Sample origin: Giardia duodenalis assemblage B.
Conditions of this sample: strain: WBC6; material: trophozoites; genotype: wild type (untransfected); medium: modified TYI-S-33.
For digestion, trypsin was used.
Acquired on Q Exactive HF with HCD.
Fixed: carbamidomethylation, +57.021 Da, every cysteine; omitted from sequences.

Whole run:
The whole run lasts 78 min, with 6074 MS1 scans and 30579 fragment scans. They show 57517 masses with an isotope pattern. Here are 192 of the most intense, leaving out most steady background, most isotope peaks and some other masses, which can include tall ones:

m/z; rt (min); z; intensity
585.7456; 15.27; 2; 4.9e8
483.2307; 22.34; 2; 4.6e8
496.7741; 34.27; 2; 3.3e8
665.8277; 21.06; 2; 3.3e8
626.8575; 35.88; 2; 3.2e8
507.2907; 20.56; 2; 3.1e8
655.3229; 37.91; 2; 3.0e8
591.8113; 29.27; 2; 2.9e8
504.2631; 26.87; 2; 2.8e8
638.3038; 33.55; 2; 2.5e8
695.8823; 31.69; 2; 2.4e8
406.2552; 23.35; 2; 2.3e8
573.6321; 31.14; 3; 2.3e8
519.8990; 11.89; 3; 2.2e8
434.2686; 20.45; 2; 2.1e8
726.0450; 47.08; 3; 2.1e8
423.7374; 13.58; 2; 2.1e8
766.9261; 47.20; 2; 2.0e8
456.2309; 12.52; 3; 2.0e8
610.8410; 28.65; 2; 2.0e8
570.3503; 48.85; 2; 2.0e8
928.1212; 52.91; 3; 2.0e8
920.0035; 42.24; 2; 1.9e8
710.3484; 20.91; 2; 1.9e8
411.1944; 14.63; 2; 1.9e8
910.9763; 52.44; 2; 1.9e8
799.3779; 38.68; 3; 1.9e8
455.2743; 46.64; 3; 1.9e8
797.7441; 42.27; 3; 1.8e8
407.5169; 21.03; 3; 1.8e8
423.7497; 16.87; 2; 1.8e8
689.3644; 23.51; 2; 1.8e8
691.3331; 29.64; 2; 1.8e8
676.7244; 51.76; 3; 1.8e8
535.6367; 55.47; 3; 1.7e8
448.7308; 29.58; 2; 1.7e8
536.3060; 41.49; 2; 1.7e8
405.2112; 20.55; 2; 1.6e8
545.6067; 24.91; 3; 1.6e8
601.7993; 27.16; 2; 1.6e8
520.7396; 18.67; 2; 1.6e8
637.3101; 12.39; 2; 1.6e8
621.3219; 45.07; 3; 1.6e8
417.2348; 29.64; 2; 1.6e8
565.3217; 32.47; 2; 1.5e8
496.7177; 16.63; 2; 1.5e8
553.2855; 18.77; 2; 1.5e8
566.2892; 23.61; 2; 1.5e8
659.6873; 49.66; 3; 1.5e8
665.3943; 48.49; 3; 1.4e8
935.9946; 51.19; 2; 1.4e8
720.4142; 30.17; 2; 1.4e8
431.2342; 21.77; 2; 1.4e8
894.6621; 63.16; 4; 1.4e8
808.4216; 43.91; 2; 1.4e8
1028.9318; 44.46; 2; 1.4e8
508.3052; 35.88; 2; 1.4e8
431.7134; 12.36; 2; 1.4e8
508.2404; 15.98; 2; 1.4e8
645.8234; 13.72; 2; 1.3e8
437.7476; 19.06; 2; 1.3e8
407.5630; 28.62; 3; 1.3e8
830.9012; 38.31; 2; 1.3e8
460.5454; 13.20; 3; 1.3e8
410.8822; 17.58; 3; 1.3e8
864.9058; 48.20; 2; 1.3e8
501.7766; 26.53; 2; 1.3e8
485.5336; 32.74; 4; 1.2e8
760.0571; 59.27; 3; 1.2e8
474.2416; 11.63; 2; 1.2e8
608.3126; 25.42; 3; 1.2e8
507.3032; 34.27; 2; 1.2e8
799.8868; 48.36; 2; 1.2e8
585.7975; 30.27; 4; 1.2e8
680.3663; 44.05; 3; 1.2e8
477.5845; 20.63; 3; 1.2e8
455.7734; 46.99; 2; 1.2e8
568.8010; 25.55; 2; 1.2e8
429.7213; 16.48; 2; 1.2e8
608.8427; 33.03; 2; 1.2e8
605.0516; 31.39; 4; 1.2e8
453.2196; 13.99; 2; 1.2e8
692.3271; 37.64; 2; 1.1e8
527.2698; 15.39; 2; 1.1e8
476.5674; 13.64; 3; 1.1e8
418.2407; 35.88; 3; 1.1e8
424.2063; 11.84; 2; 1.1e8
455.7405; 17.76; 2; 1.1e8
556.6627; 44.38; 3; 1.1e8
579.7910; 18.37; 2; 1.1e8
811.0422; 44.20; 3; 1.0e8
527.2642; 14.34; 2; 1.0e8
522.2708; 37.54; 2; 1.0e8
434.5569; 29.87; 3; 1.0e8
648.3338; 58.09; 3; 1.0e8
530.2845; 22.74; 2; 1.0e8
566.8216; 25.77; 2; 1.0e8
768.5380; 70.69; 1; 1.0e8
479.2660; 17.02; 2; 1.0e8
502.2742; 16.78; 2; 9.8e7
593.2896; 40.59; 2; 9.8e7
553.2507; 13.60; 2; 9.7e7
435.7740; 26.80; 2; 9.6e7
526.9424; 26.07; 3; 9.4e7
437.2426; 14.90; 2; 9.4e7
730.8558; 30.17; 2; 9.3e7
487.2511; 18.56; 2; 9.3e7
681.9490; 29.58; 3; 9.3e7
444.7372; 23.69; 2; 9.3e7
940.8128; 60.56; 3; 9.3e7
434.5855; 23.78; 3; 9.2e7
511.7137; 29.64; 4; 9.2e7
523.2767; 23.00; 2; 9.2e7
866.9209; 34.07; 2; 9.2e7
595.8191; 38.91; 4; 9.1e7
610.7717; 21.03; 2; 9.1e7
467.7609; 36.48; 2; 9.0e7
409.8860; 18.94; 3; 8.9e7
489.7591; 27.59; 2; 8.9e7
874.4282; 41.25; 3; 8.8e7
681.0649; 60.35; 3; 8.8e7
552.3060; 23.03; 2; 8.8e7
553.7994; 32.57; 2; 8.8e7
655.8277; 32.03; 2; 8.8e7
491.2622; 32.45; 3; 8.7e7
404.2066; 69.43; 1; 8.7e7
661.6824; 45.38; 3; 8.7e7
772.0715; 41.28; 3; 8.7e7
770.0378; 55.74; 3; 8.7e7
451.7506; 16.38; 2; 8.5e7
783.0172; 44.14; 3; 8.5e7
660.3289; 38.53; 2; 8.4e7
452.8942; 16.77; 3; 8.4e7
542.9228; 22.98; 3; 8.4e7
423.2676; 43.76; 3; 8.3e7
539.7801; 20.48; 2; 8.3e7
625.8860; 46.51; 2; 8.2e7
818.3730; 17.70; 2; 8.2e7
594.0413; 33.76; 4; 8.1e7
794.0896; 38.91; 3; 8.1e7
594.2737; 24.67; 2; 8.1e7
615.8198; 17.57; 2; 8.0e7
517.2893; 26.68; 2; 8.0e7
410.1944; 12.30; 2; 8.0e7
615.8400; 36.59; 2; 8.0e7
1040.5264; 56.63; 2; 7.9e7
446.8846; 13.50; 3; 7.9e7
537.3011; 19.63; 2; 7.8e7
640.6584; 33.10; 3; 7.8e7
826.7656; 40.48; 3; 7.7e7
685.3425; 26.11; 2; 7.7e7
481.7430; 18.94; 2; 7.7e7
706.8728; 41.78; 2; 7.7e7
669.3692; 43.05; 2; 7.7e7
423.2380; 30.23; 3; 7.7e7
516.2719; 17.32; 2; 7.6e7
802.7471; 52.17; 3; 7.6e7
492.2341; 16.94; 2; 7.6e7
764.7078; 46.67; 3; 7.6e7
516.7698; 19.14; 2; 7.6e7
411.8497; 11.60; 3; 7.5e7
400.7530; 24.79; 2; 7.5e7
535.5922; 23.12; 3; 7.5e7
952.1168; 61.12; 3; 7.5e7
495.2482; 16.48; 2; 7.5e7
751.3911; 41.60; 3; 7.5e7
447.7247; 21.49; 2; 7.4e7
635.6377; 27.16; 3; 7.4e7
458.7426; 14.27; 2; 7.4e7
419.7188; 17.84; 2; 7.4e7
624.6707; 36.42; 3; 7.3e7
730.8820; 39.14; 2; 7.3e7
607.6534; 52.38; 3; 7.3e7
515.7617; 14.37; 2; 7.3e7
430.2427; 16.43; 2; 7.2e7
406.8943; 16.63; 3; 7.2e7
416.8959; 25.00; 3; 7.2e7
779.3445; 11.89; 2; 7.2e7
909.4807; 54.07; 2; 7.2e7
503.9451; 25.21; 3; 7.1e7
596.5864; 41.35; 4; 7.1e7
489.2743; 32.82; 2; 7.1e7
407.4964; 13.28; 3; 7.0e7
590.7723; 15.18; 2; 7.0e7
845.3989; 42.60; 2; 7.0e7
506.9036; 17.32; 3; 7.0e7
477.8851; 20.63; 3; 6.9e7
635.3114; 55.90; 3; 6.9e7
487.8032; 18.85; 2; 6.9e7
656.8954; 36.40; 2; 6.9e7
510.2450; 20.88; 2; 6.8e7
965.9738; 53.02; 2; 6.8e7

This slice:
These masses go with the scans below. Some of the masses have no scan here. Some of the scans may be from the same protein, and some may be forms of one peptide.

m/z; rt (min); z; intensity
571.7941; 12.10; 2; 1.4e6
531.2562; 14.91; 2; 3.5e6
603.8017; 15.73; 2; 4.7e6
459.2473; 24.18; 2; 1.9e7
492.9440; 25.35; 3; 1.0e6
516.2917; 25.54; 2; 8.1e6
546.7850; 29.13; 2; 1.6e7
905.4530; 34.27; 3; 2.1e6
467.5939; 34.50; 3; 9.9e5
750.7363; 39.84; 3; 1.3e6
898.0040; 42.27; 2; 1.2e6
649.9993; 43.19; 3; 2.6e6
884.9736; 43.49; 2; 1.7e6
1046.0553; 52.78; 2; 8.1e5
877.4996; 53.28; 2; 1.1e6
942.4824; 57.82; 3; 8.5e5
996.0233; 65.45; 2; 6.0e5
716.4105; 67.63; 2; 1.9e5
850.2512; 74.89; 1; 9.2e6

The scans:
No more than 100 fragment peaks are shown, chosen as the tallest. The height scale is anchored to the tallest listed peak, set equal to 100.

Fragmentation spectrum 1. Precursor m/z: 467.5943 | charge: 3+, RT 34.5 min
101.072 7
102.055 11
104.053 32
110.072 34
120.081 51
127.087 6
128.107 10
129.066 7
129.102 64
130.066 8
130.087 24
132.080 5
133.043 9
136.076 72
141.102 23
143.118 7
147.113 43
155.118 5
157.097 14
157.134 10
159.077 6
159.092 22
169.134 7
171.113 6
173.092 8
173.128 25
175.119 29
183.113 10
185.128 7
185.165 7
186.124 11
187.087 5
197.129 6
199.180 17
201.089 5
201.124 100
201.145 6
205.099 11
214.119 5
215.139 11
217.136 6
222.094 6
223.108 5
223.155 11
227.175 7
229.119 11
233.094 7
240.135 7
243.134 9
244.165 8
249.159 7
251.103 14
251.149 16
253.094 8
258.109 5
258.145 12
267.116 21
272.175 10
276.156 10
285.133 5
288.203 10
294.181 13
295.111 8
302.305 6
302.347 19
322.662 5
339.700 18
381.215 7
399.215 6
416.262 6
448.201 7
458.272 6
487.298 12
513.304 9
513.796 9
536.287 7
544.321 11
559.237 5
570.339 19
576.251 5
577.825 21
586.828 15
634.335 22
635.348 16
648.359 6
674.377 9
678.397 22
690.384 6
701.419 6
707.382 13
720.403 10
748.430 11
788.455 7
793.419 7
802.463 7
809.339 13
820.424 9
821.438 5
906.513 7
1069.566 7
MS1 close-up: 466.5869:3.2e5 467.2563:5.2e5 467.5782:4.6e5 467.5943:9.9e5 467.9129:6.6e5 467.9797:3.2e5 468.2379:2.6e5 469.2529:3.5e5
Interpretation: DLEQLKADVIEK (confident, 99%)
Ions assigned:
ion	m/z
y1	147.11
y2	276.16
y6	674.38
y7	802.46
y8^2	458.27
y10^2	586.83
b2	229.12
y1-H2O	129.10
y1-NH3	130.09
y2-H2O	258.15
y2-NH3^2	130.07
y9-H2O^2	513.30
y9-NH3^2	513.80
y10-H2O^2	577.83
a2	201.12
imm(Q)	101.07
imm(E)	102.06

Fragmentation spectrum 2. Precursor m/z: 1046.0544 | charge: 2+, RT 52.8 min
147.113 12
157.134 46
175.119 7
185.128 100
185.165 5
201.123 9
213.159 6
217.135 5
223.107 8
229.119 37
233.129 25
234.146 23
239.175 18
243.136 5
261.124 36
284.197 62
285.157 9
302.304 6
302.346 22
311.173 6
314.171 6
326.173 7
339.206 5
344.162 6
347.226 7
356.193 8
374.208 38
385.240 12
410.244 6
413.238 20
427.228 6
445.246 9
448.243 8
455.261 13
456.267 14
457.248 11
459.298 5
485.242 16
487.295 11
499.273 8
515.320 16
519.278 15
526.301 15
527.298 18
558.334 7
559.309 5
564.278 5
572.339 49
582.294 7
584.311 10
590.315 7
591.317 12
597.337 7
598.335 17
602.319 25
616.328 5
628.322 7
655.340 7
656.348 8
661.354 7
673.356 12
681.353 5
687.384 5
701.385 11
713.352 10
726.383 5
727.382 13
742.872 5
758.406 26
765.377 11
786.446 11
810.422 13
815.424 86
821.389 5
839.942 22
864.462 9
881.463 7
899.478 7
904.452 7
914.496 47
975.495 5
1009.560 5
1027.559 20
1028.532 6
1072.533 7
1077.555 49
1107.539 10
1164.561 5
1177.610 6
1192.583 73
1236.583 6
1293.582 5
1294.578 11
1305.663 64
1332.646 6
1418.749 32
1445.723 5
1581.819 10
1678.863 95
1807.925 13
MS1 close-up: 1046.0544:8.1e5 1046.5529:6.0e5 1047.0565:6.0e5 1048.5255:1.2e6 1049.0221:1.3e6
Interpretation: AIVEPYLLDYVGGEGPALSK (confident, 99%)
Ions assigned:
ion	m/z
y1	147.11
y2	234.15
y3	347.23
y5	515.32
y6	572.34
y7	701.39
y8	758.41
y9	815.42
y10	914.50
y11	1077.56
y12	1192.58
y13	1305.66
y14	1418.75
y15	1581.82
y16	1678.86
y16^2	839.94
y17	1807.93
y17^2	904.45
b2	185.13
b3	284.20
b4	413.24
b6	673.36
b7	786.45
b10	1177.61
b6-H2O	655.34
a2	157.13
internal IV-CO	185.17
internal LS	201.12
internal IV	213.16
internal VE	229.12
internal PY-CO	233.13
internal PY	261.12
internal VEP	326.17
internal PYL	374.21
internal PYLL	487.30
internal PYLLD	602.32
internal PYLLDY	765.38

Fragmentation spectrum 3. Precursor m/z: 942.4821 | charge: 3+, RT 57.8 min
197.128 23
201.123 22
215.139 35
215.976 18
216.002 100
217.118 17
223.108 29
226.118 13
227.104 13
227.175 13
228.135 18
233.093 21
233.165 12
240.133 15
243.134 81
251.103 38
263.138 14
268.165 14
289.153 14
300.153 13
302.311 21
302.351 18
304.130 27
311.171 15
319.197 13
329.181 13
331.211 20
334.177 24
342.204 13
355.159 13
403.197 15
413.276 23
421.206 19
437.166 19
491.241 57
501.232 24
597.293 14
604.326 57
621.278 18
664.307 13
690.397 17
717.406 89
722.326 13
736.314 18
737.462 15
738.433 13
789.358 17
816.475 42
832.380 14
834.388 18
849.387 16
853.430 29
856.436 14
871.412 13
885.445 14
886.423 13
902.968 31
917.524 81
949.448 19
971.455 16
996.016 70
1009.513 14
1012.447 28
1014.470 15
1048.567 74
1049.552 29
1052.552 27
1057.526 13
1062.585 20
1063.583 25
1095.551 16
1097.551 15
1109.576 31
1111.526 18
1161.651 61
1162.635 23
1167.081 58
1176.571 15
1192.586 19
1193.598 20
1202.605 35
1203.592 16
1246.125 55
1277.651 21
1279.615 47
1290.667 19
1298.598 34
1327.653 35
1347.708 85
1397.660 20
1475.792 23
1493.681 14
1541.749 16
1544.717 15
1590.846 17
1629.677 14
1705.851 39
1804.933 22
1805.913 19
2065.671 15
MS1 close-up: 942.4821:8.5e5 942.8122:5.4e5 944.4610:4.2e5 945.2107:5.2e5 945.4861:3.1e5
Interpretation: AVYSADNLSVVDDKGELMTVLLCGVR via the M+1 peak (confident, 99%)
Ions assigned:
ion	m/z
y3	331.21
y4	491.24
y5	604.33
y6	717.41
y7	816.48
y8	917.52
y9	1048.57
y10	1161.65
y11	1290.67
y12	1347.71
y13	1475.79
y14	1590.85
y15	1705.85
y15^2	853.43
y16	1804.93
y16^2	902.97
y18^2	996.02
y19^2	1052.55
y20^2	1109.58
y21^2	1167.08
y22^2	1202.61
y23^2	1246.13
y24^2	1327.65
y24^3	885.45
b3	334.18
b4	421.21
b8	834.39
b16^2	832.38
y22-H2O^2	1193.60
b4-H2O	403.20
internal LS	201.12
internal EL-CO	215.14
internal YS-CO	223.11
internal LL	227.18
internal NL	228.14
internal MT	233.09
internal EL	243.13
internal YS	251.10
internal VY	263.14
internal GEL	300.15
internal YSAD	437.17

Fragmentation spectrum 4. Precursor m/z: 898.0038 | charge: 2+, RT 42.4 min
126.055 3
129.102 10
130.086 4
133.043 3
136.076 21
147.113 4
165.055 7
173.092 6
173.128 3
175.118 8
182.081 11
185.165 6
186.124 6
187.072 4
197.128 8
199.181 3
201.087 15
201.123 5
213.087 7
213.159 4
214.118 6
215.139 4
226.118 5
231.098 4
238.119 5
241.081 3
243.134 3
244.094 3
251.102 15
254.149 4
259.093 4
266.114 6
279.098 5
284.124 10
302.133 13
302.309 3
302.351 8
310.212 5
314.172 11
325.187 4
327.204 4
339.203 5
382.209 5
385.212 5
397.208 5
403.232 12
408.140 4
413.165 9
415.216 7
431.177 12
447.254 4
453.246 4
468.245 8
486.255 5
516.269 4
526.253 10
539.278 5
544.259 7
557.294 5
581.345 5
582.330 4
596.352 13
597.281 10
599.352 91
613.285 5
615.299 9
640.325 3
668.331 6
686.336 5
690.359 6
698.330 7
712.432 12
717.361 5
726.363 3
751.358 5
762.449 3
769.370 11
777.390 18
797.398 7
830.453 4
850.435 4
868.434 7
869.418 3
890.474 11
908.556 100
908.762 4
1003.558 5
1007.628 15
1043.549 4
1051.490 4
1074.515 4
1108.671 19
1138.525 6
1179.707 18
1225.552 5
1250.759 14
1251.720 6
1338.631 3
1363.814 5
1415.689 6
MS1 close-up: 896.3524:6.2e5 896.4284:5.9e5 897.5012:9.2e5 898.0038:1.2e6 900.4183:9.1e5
Interpretation: ETAELAATVPVIPVGQAK via the M+1 peak (confident, 99%)
Ions assigned:
ion	m/z
y1	147.11
y4	403.23
y6	599.35
y7	712.43
y9	908.56
y10	1007.63
y11	1108.67
y12	1179.71
y13	1250.76
y14	1363.81
b2	231.10
b3	302.13
b4	431.18
b5	544.26
b6	615.30
b7	686.34
y1-H2O	129.10
y1-NH3	130.09
y2-NH3	201.12
y6-NH3	582.33
y12-H2O^2	581.35
b2-H2O	213.09
b3-H2O	284.12
b4-H2O	413.17
b5-H2O	526.25
b6-H2O	597.28
b7-H2O	668.33
b8-H2O	769.37
b9-H2O	868.43
a5	516.27
internal TA	173.09
internal VI-CO	185.17
internal VP	197.13
internal AE	201.09
internal VI	213.16
internal EL-CO	215.14
internal EL	243.13
internal PVG	254.15
internal PVI	310.21
internal AEL	314.17
internal PVGQ	382.21
internal TAEL	415.22
internal PVGQA	453.25

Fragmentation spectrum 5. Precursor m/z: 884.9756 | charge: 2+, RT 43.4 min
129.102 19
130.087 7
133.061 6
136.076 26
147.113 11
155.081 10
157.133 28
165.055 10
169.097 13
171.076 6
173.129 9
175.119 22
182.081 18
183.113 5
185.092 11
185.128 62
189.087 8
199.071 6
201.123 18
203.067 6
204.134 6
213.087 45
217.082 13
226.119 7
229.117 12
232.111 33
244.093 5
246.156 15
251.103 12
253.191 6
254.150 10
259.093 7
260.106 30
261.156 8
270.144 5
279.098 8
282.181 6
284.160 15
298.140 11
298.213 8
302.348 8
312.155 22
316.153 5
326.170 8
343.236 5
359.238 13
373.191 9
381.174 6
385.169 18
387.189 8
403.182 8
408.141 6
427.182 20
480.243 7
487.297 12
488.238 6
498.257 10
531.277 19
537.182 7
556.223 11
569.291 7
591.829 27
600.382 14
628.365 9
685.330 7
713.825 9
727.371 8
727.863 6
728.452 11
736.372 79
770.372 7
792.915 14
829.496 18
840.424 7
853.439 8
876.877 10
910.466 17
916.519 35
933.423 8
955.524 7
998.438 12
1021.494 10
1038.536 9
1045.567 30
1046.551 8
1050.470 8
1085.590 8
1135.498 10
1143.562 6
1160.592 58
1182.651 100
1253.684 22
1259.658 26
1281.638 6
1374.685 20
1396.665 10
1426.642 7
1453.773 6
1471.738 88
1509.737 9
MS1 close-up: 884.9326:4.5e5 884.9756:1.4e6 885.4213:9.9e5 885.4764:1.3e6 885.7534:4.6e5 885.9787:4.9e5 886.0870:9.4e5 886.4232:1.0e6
Interpretation: ALLPDVDESTQLQLAR (confident, 99%)
Ions assigned:
ion	m/z
y1	175.12
y2	246.16
y3	359.24
y4	487.30
y5	600.38
y7	829.50
y8	916.52
y9	1045.57
y10	1160.59
y11	1259.66
y12	1374.69
y13	1471.74
y13^2	736.37
y14^2	792.92
b2	185.13
b3	298.21
y10-NH3	1143.56
y13-H2O^2	727.37
y13-NH3^2	727.86
a2	157.13
internal PDV	312.16
internal LPD	326.17
internal PDVD	427.18
internal PDVDE	556.22

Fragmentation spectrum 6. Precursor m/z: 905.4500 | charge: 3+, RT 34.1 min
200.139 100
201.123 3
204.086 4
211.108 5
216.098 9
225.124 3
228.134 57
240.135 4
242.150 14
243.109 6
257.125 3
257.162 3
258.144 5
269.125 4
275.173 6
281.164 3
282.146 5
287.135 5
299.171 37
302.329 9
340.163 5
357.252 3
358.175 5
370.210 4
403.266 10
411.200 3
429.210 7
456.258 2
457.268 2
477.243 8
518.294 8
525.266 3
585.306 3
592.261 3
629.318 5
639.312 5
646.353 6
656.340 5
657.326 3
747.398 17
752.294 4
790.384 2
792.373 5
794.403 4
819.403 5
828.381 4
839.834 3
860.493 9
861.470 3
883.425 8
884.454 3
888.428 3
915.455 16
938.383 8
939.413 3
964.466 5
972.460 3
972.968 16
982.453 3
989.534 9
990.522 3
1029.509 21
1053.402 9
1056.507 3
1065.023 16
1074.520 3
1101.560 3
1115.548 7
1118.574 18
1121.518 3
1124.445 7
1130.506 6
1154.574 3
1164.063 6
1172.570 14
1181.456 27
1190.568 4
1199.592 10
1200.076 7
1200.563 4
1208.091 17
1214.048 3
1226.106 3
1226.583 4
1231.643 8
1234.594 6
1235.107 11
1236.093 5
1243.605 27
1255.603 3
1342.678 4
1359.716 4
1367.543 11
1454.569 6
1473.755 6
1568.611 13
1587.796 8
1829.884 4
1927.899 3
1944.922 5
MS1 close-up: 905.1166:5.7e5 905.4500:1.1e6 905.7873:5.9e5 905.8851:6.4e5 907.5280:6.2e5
Interpretation: NIAANTAIDNQNNQIEELTQDKQK via the M+1 peak (confident, 99%)
Source protein: Chromosome segregation protein SMC/ coiled-coil protein (QR46_4557, A0A132NN67)
Ions assigned:
ion	m/z
y2	275.17
y3	403.27
y4	518.29
y5	646.35
y6	747.40
y7	860.49
y8	989.53
y9	1118.57
y10	1231.64
y11	1359.72
y12	1473.76
y13	1587.80
y13^2	794.40
y15	1829.88
y15^2	915.46
y16	1944.92
y16^2	972.97
y17^2	1029.51
y18^2	1065.02
y19^2	1115.55
y20^2	1172.57
y21^2	1208.09
y22^2	1243.61
b2	228.13
b3	299.17
b4	370.21
b6	585.31
b7	656.34
b9	884.45
y2-H2O	257.16
y2-NH3	258.14
y5-NH3	629.32
y9-NH3	1101.56
y11-NH3	1342.68
y16-NH3	1927.90
y16-NH3^2	964.47
y18-NH3^2	1056.51
y20-NH3^2	1164.06
y21-NH3^2	1199.59
y22-H2O^2	1234.59
y22-NH3^2	1235.11
b2-NH3	211.11
b3-H2O	281.16
b3-NH3	282.15
b7-NH3	639.31
a2	200.14
internal NT	216.10
internal QI	242.15
internal NQ	243.11
internal AAN	257.13
internal ANT-H2O	269.13
internal ANT	287.14
internal AANT	358.18

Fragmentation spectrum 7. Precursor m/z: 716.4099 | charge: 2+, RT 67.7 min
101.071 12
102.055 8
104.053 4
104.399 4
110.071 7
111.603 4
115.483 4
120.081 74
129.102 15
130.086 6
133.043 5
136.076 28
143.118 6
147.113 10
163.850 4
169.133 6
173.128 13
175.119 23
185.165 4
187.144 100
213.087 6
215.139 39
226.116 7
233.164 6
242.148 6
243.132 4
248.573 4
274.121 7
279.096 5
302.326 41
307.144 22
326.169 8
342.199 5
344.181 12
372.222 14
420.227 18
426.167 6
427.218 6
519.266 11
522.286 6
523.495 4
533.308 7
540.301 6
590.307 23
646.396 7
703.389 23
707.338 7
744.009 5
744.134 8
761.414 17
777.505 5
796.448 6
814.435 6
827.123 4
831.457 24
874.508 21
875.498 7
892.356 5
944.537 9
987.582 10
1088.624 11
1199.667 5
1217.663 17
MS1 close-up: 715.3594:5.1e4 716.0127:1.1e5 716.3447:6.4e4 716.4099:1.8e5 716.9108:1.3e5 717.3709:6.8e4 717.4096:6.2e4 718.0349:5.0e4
Interpretation: TLETLIDLLLCK (confident, 99%)
Ions assigned:
ion	m/z
y1	147.11
y2	307.14
y3	420.23
y4	533.31
y5	646.40
y6	761.41
y7	874.51
y8	987.58
y9	1088.62
y10	1217.66
b2	215.14
b3	344.18
y1-H2O	129.10
y1-NH3	130.09
y10-H2O	1199.67
b3-H2O	326.17
b4-H2O	427.22
b5-H2O	540.30
a2	187.14
internal LID	342.20
imm(E)	102.06
imm(C(cam))	133.04
Probable co-eluting peptide: LSDDQAFDYFIQIACALR/3 at m/z 716.02, with y1 175.12, y4 519.27, y5 590.31, y6 703.39, y8 944.54

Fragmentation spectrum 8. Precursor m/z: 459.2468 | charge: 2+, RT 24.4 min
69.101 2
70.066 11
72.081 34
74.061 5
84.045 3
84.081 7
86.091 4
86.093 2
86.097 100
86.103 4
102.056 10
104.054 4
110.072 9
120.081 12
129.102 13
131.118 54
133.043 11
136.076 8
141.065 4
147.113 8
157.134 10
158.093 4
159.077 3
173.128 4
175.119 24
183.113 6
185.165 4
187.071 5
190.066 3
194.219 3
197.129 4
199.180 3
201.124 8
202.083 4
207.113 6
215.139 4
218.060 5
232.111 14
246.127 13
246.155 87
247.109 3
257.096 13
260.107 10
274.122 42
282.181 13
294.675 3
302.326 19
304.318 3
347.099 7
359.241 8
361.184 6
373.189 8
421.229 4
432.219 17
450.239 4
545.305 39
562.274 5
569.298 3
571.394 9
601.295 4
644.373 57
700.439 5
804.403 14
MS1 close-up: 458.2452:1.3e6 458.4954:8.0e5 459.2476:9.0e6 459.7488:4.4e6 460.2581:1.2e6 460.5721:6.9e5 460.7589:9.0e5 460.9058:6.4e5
Interpretation: LCVIADAR (confident, 99%)
Ions assigned:
ion	m/z
y1	175.12
y2	246.16
y3	361.18
y4	432.22
y5	545.31
y6	644.37
y7	804.40
b2	274.12
b3	373.19
y1-NH3	158.09
a2	246.13
p-H2O^2	450.24
internal AD-CO	159.08
internal AD	187.07
internal CV-CO	232.11
internal CV	260.11
imm(V)	72.08
imm(L/I)	86.10
imm(C(cam))	133.04

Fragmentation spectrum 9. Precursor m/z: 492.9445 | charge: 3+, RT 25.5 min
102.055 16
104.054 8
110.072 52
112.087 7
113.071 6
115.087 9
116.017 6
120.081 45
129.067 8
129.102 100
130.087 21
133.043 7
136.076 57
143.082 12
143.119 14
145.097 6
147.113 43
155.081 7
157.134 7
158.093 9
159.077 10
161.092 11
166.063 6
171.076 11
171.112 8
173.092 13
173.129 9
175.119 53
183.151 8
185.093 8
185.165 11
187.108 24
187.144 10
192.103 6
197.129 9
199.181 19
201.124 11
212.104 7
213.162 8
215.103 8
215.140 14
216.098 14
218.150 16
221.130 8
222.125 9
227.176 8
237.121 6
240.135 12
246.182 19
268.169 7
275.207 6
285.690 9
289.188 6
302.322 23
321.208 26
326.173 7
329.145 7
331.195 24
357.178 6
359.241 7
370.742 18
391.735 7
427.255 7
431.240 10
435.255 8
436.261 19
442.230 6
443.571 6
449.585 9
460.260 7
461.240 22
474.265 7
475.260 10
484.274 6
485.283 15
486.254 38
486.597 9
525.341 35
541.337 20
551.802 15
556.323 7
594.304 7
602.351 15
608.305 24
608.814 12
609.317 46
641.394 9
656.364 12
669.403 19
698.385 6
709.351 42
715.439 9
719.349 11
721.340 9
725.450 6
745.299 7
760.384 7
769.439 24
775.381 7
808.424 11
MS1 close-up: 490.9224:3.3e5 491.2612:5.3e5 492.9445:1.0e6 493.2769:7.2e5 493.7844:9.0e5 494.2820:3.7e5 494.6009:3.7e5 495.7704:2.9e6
Interpretation: RKAELAVTFGDAAK (confident, 99%)
Ions assigned:
ion	m/z
y1	147.11
y2	218.15
y3	289.19
y3^2	145.10
y5	461.24
y6	608.31
y7	709.35
y8	808.42
b4	485.28
b6	669.40
y1-H2O	129.10
y1-NH3	130.09
y2-NH3	201.12
imm(E)	102.06
imm(R-NH3)	112.09
imm(F)	120.08

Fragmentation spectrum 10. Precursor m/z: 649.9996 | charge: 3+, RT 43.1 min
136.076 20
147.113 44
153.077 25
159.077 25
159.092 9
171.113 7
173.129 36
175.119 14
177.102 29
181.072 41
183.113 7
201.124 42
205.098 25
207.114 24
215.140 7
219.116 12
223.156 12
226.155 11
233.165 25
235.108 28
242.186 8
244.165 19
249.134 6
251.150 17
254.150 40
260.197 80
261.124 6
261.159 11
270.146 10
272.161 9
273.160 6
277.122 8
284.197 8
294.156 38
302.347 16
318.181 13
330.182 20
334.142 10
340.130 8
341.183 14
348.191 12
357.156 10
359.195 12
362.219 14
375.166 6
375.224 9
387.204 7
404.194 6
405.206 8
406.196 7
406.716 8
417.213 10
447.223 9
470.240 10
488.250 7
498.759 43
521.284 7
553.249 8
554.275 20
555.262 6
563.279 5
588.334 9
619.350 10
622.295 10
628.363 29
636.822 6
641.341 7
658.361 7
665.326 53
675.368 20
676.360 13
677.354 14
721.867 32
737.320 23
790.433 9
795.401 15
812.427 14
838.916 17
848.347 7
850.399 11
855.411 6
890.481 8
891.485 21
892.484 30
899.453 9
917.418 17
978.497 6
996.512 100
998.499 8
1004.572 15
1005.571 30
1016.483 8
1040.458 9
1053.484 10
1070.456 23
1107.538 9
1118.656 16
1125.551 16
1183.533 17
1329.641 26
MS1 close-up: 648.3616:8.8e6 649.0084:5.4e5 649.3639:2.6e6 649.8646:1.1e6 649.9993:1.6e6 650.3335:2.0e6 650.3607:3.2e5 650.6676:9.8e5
Interpretation: ASLSFIGFEPSHSNVDLK (confident, 99%)
Ions assigned:
ion	m/z
y1	147.11
y2	260.20
y3	375.22
y5	588.33
y6	675.37
y7	812.43
y7^2	406.72
y8	899.45
y9	996.51
y9^2	498.76
y10	1125.55
y10^2	563.28
y12	1329.64
y12^2	665.33
y13^2	721.87
y14^2	795.40
y15^2	838.92
b2	159.08
b3	272.16
b4	359.20
b6	619.35
b7	676.36
y2-H2O	242.19
y9-H2O	978.50
y10-H2O	1107.54
y10-H2O^2	554.28
b3-H2O	254.15
b4-H2O	341.18
b5-H2O	488.25
b7-H2O	658.36
a3	244.17
internal IG	171.11
internal SL-CO	173.13
internal GF-CO	177.10
internal SL-H2O	183.11
internal SL	201.12
internal GF	205.10
internal SF-CO	207.11
internal FI-CO	233.17
internal SF	235.11
internal FI	261.16
internal FIG	318.18
internal LSF-H2O	330.18
internal GFE	334.14
internal LSF	348.19
internal IGFE	447.22
internal PSHSNV	622.30

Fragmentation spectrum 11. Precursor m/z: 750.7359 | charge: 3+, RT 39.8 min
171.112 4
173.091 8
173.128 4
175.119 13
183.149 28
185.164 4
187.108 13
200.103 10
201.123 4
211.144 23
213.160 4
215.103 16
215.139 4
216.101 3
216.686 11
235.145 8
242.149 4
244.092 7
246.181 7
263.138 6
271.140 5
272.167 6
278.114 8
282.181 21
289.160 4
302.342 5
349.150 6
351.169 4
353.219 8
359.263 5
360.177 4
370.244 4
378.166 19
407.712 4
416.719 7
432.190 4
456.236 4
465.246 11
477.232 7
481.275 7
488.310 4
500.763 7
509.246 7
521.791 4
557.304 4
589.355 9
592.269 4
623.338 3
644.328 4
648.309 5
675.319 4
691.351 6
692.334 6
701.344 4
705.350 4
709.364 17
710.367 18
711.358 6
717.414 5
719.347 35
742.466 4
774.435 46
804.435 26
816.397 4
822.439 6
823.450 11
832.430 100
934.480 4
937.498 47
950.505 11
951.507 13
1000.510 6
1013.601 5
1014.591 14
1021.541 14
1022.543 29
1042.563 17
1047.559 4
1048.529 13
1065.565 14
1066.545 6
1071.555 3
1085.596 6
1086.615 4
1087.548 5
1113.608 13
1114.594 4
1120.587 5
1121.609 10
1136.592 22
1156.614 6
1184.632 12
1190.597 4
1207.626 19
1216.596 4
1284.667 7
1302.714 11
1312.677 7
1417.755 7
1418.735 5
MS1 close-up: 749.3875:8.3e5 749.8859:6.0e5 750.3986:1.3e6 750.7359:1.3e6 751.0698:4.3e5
Interpretation: FRDGATALPIAAQYGQTEIVK via the M+1 peak (confident, 99%)
Ions assigned:
ion	m/z
y2	246.18
y3	359.26
y4	488.31
y5	589.36
y6	717.41
y7	774.44
y8	937.50
y9	1065.57
y10	1136.59
y11	1207.63
y13	1417.76
b6	648.31
b7	719.35
b7^2	360.18
b8	832.43
b8^2	416.72
b9^2	465.25
b10	1042.56
b10^2	521.79
b11	1113.61
b11^2	557.30
b12	1184.63
y9-H2O	1047.56
y9-NH3	1048.53
y11-NH3	1190.60
y12-H2O	1302.71
b7-H2O	701.34
b7-H2O^2	351.17
b8-H2O^2	407.71
b9-H2O^2	456.24
a7	691.35
a8	804.44
internal AT	173.09
internal LP-CO	183.15
internal IV-CO	185.16
internal AQ	200.10
internal LP	211.14
internal IV	213.16
internal DGA	244.09
internal AAQ	271.14
internal ALP	282.18
internal QYG	349.15
internal PIAA	353.22
internal PIAAQ	481.28

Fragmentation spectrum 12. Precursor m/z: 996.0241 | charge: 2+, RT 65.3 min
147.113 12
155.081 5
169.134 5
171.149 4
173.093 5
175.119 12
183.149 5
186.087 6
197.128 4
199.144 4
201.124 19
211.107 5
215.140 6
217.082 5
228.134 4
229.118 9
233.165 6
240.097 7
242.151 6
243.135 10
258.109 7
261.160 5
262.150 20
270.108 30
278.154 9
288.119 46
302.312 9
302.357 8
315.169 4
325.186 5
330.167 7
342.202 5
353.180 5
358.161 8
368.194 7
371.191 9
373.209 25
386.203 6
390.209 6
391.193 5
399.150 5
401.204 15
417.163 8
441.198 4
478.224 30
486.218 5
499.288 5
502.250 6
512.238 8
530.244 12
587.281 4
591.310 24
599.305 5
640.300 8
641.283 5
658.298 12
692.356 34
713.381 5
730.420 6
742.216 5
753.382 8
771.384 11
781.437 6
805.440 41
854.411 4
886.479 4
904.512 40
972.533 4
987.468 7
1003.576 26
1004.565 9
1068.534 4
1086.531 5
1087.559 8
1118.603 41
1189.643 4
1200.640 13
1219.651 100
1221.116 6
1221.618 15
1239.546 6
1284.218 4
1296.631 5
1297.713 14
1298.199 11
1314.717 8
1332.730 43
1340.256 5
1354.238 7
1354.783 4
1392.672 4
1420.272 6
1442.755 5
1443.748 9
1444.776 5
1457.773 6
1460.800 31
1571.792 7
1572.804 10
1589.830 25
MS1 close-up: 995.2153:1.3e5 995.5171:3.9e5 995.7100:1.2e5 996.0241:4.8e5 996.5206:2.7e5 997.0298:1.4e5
Interpretation: ATDIEQLTDVVLTLSESR via the M+1 peak (fairly confident, 90%)
Ions assigned:
ion	m/z
y1	175.12
y2	262.15
y3	391.19
y4	478.22
y5	591.31
y6	692.36
y7	805.44
y8	904.51
y9	1003.58
y10	1118.60
y11	1219.65
y12	1332.73
y13	1460.80
y14	1589.83
b2	173.09
b3	288.12
b4	401.20
b5	530.24
b6	658.30
b7	771.38
b9	987.47
b10	1086.53
y12-H2O	1314.72
y14-NH3	1572.80
b2-H2O	155.08
b3-H2O	270.11
b5-H2O	512.24
b6-H2O	640.30
b6-NH3	641.28
b7-H2O	753.38
a4	373.21
a5	502.25
internal VV-CO	171.15
internal LT-H2O	197.13
internal VV	199.14
internal LS	201.12
internal LT	215.14
internal TD	217.08
internal DI	229.12
internal EQ-H2O	240.10
internal QL	242.15
internal IE	243.14
internal EQ	258.11
internal TDI	330.17
internal IEQ-H2O	353.18
internal DIE	358.16
internal IEQ	371.19
internal DIEQ	486.22

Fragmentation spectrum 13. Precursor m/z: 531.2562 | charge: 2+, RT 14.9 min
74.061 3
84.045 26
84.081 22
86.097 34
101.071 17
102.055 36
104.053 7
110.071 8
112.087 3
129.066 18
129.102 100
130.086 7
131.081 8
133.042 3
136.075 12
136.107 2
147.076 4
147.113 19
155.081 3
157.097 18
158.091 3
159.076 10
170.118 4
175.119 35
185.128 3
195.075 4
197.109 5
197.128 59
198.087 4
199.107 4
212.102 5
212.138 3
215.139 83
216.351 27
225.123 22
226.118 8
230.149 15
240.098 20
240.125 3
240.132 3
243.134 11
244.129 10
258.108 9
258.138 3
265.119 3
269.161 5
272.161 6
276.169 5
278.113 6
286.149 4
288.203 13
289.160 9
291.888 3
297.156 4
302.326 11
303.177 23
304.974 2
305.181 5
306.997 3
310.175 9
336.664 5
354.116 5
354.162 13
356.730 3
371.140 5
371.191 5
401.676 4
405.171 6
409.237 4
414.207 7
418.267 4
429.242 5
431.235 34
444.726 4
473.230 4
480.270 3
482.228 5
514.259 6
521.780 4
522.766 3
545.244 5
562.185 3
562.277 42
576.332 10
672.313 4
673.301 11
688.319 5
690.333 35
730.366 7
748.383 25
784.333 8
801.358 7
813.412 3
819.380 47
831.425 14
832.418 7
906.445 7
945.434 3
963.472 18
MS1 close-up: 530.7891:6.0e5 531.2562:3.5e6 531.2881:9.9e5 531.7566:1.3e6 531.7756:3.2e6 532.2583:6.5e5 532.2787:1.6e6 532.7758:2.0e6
Interpretation: EIEQMQQR (confident, 99%)
Source protein: Chromosome segregation protein SMC/ coiled-coil protein (QR46_4557, A0A132NN67)
Ions assigned:
ion	m/z
y1	175.12
y2	303.18
y3	431.24
y4	562.28
y5	690.33
y6	819.38
b2	243.13
y1-NH3	158.09
y2-NH3	286.15
y3-NH3	414.21
y4-NH3	545.24
y5-NH3	673.30
y6-H2O	801.36
y6-NH3^2	401.68
b2-H2O	225.12
b3-H2O	354.16
b4-H2O	482.23
a1	102.06
a2	215.14
internal IEQ	371.19
imm(E-H2O)	84.05
imm(L/I)	86.10
imm(Q)	101.07
imm(M)	104.05
imm(R-NH3)	112.09
Probable co-eluting peptide: VGSAGDGTLGTK/2 at m/z 531.78, with y1 147.11, b2 157.10, b3 244.13, y3 305.18, y4 418.27, y6 576.33, y8 748.38, y11 963.47

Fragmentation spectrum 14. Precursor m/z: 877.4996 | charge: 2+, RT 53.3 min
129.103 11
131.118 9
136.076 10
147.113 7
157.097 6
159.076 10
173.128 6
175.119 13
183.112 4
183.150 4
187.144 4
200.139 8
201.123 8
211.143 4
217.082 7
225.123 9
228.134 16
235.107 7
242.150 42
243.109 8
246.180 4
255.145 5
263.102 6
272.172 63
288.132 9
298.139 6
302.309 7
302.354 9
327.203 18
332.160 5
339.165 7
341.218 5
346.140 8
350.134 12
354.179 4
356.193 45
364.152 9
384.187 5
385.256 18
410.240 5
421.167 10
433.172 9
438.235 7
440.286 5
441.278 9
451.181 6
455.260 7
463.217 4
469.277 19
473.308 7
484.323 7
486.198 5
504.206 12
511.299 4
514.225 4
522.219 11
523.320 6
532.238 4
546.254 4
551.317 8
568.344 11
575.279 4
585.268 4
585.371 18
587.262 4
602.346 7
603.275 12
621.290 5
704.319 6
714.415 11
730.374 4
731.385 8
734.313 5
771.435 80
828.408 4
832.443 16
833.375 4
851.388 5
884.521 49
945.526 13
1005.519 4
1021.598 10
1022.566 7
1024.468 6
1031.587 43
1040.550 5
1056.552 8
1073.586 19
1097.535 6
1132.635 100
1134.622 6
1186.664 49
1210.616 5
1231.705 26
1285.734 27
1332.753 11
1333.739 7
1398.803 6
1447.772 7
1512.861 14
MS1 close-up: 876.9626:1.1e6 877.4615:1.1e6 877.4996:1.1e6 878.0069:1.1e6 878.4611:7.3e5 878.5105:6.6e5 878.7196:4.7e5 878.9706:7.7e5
Interpretation: LQNLVIQLTEENLVK (fairly confident, 90%)
Source protein: Chromosome segregation protein SMC/ coiled-coil protein (QR46_4557, A0A132NN67)
Ions assigned:
ion	m/z
y1	147.11
y2	246.18
y4	473.31
y5	602.35
y6	731.39
y7	832.44
y8	945.53
y9	1073.59
y10	1186.66
y11	1285.73
y12	1398.80
y13	1512.86
b2	242.15
b3	356.19
b4	469.28
b5	568.34
y1-H2O	129.10
y9-NH3	1056.55
b2-NH3	225.12
b3-NH3	339.17
b5-NH3	551.32
a4	441.28
internal NLV	327.20
internal VIQ	341.22
internal NLVI	440.29
internal QNLV	455.26
Probable co-eluting peptide: ASFDTVTFLGETVIPR/2 at m/z 876.96, with b2 159.08, y1 175.12, y2 272.17, y3 385.26, y4 484.32, b5 522.22, y5 585.37, b6 621.29, y6 714.42, y7 771.44, y8 884.52, y9 1031.59, y10 1132.64, y11 1231.71, y12 1332.75, y13 1447.77

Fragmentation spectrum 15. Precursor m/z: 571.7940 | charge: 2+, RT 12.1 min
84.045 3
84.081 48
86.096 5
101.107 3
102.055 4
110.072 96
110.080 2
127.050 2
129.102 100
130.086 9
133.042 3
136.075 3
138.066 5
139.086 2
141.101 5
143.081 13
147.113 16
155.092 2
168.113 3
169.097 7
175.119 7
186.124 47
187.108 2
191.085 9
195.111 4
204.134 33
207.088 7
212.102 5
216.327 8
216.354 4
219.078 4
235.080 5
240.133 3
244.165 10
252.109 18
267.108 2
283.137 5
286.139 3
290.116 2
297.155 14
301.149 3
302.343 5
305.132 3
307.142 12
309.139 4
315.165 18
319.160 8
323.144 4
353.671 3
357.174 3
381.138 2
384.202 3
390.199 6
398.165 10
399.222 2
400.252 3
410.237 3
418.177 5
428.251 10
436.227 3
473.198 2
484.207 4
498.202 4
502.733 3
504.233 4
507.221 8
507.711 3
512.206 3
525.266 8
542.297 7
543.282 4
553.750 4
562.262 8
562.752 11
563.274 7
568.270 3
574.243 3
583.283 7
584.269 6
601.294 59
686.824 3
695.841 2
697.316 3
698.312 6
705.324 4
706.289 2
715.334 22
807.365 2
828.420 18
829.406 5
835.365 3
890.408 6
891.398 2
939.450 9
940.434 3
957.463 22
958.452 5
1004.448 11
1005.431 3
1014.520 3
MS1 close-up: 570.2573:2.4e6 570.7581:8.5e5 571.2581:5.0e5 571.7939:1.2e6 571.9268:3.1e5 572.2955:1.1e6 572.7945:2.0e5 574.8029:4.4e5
Interpretation: GKELNPNADGK (confident, 99%)
Ions assigned:
ion	m/z
y1	147.11
y2	204.13
y3	319.16
y4	390.20
y6	601.29
y6^2	301.15
y7	715.33
y8	828.42
y9	957.46
y10^2	543.28
b2	186.12
b3	315.17
b4	428.25
b5	542.30
b9	939.45
y1-H2O	129.10
y1-NH3	130.09
y2-NH3	187.11
y6-H2O	583.28
y6-NH3	584.27
y7-NH3	698.31
y9-NH3	940.43
b2-H2O	168.11
b2-NH3	169.10
b3-H2O	297.16
b4-H2O	410.24
b5-NH3	525.27
a4	400.25
p-NH3^2	563.27
internal NP	212.10
internal PNA	283.14
internal ELN	357.17
internal PNAD	398.17
imm(E-H2O)	84.05
imm(K-NH3)	84.08
imm(L/I)	86.10
imm(K)	101.11
imm(E)	102.06

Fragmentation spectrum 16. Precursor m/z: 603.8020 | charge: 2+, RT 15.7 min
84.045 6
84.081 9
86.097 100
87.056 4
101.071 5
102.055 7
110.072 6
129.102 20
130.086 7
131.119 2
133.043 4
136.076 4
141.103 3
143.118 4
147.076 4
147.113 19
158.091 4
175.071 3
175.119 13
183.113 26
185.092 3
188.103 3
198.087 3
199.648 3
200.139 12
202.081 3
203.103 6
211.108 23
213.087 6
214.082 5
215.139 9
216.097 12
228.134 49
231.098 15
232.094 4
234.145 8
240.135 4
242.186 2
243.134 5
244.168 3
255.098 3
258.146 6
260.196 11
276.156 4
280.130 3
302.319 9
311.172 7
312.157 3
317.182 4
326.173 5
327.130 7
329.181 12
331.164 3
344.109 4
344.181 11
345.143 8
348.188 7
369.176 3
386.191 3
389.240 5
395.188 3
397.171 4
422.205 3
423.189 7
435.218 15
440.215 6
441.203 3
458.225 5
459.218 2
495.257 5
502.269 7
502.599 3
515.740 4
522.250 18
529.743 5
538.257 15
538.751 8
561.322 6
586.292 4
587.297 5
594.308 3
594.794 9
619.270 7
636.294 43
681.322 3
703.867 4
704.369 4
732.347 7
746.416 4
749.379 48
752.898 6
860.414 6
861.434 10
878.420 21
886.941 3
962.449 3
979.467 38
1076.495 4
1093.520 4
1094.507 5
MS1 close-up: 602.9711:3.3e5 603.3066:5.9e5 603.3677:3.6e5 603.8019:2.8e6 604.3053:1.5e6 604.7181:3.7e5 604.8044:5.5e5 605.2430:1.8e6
Interpretation: LNTELNSSNSK (confident, 99%)
Source protein: Chromosome segregation protein SMC/ coiled-coil protein (QR46_4557, A0A132NN67)
Ions assigned:
ion	m/z
y1	147.11
y2	234.15
y3	348.19
y4	435.22
y5	522.25
y6	636.29
y7	749.38
y8	878.42
y9	979.47
y10	1093.52
b2	228.13
b3	329.18
b4	458.23
y1-H2O	129.10
y1-NH3	130.09
y3-NH3	331.16
y6-NH3	619.27
y7-NH3	732.35
y8-H2O	860.41
y9-NH3	962.45
y10-H2O^2	538.26
y10-NH3^2	538.75
b2-NH3	211.11
b3-H2O	311.17
b3-NH3	312.16
b4-H2O	440.22
a2	200.14
p-H2O^2	594.79
internal SS-CO	147.08
internal SS	175.07
internal NT-CO	188.10
internal NT-H2O	198.09
internal NS	202.08
internal TE-CO	203.10
internal TE-H2O	213.09
internal EL-CO	215.14
internal NT	216.10
internal TE	231.10
internal EL	243.13
internal TEL-H2O	326.17
internal NTE-H2O	327.13
internal TEL	344.18
internal NTE	345.14
imm(E-H2O)	84.05
imm(K-NH3)	84.08
imm(L/I)	86.10
imm(N)	87.06
imm(E)	102.06

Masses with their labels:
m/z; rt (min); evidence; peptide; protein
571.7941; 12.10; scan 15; GKELNPNADGK; -
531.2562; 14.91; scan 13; EIEQMQQR; Chromosome segregation protein SMC/ coiled-coil protein (A0A132NN67)
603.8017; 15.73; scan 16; LNTELNSSNSK; Chromosome segregation protein SMC/ coiled-coil protein (A0A132NN67)
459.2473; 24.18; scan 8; LCVIADAR; -
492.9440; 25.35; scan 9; RKAELAVTFGDAAK; -
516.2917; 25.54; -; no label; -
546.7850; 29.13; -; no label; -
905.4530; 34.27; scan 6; NIAANTAIDNQNNQIEELTQDKQK via the M+1 peak; Chromosome segregation protein SMC/ coiled-coil protein (A0A132NN67)
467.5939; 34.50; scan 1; DLEQLKADVIEK; -
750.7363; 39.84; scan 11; FRDGATALPIAAQYGQTEIVK via the M+1 peak; -
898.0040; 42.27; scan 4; ETAELAATVPVIPVGQAK via the M+1 peak; -
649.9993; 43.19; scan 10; ASLSFIGFEPSHSNVDLK; -
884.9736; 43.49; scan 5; ALLPDVDESTQLQLAR; -
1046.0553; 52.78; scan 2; AIVEPYLLDYVGGEGPALSK; -
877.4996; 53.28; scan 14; LQNLVIQLTEENLVK; Chromosome segregation protein SMC/ coiled-coil protein (A0A132NN67)
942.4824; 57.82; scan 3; AVYSADNLSVVDDKGELMTVLLCGVR via the M+1 peak; -
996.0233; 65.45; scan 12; ATDIEQLTDVVLTLSESR via the M+1 peak; -
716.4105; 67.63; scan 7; TLETLIDLLLCK; -
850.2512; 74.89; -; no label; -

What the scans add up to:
- Scans 6, 13, 14 and 16: 4 peptides of Chromosome segregation protein SMC/ coiled-coil protein (QR46_4557, A0A132NN67). These scans cover residues 1241-1251, 1266-1304 and 1528-1535 of its 1595 residues.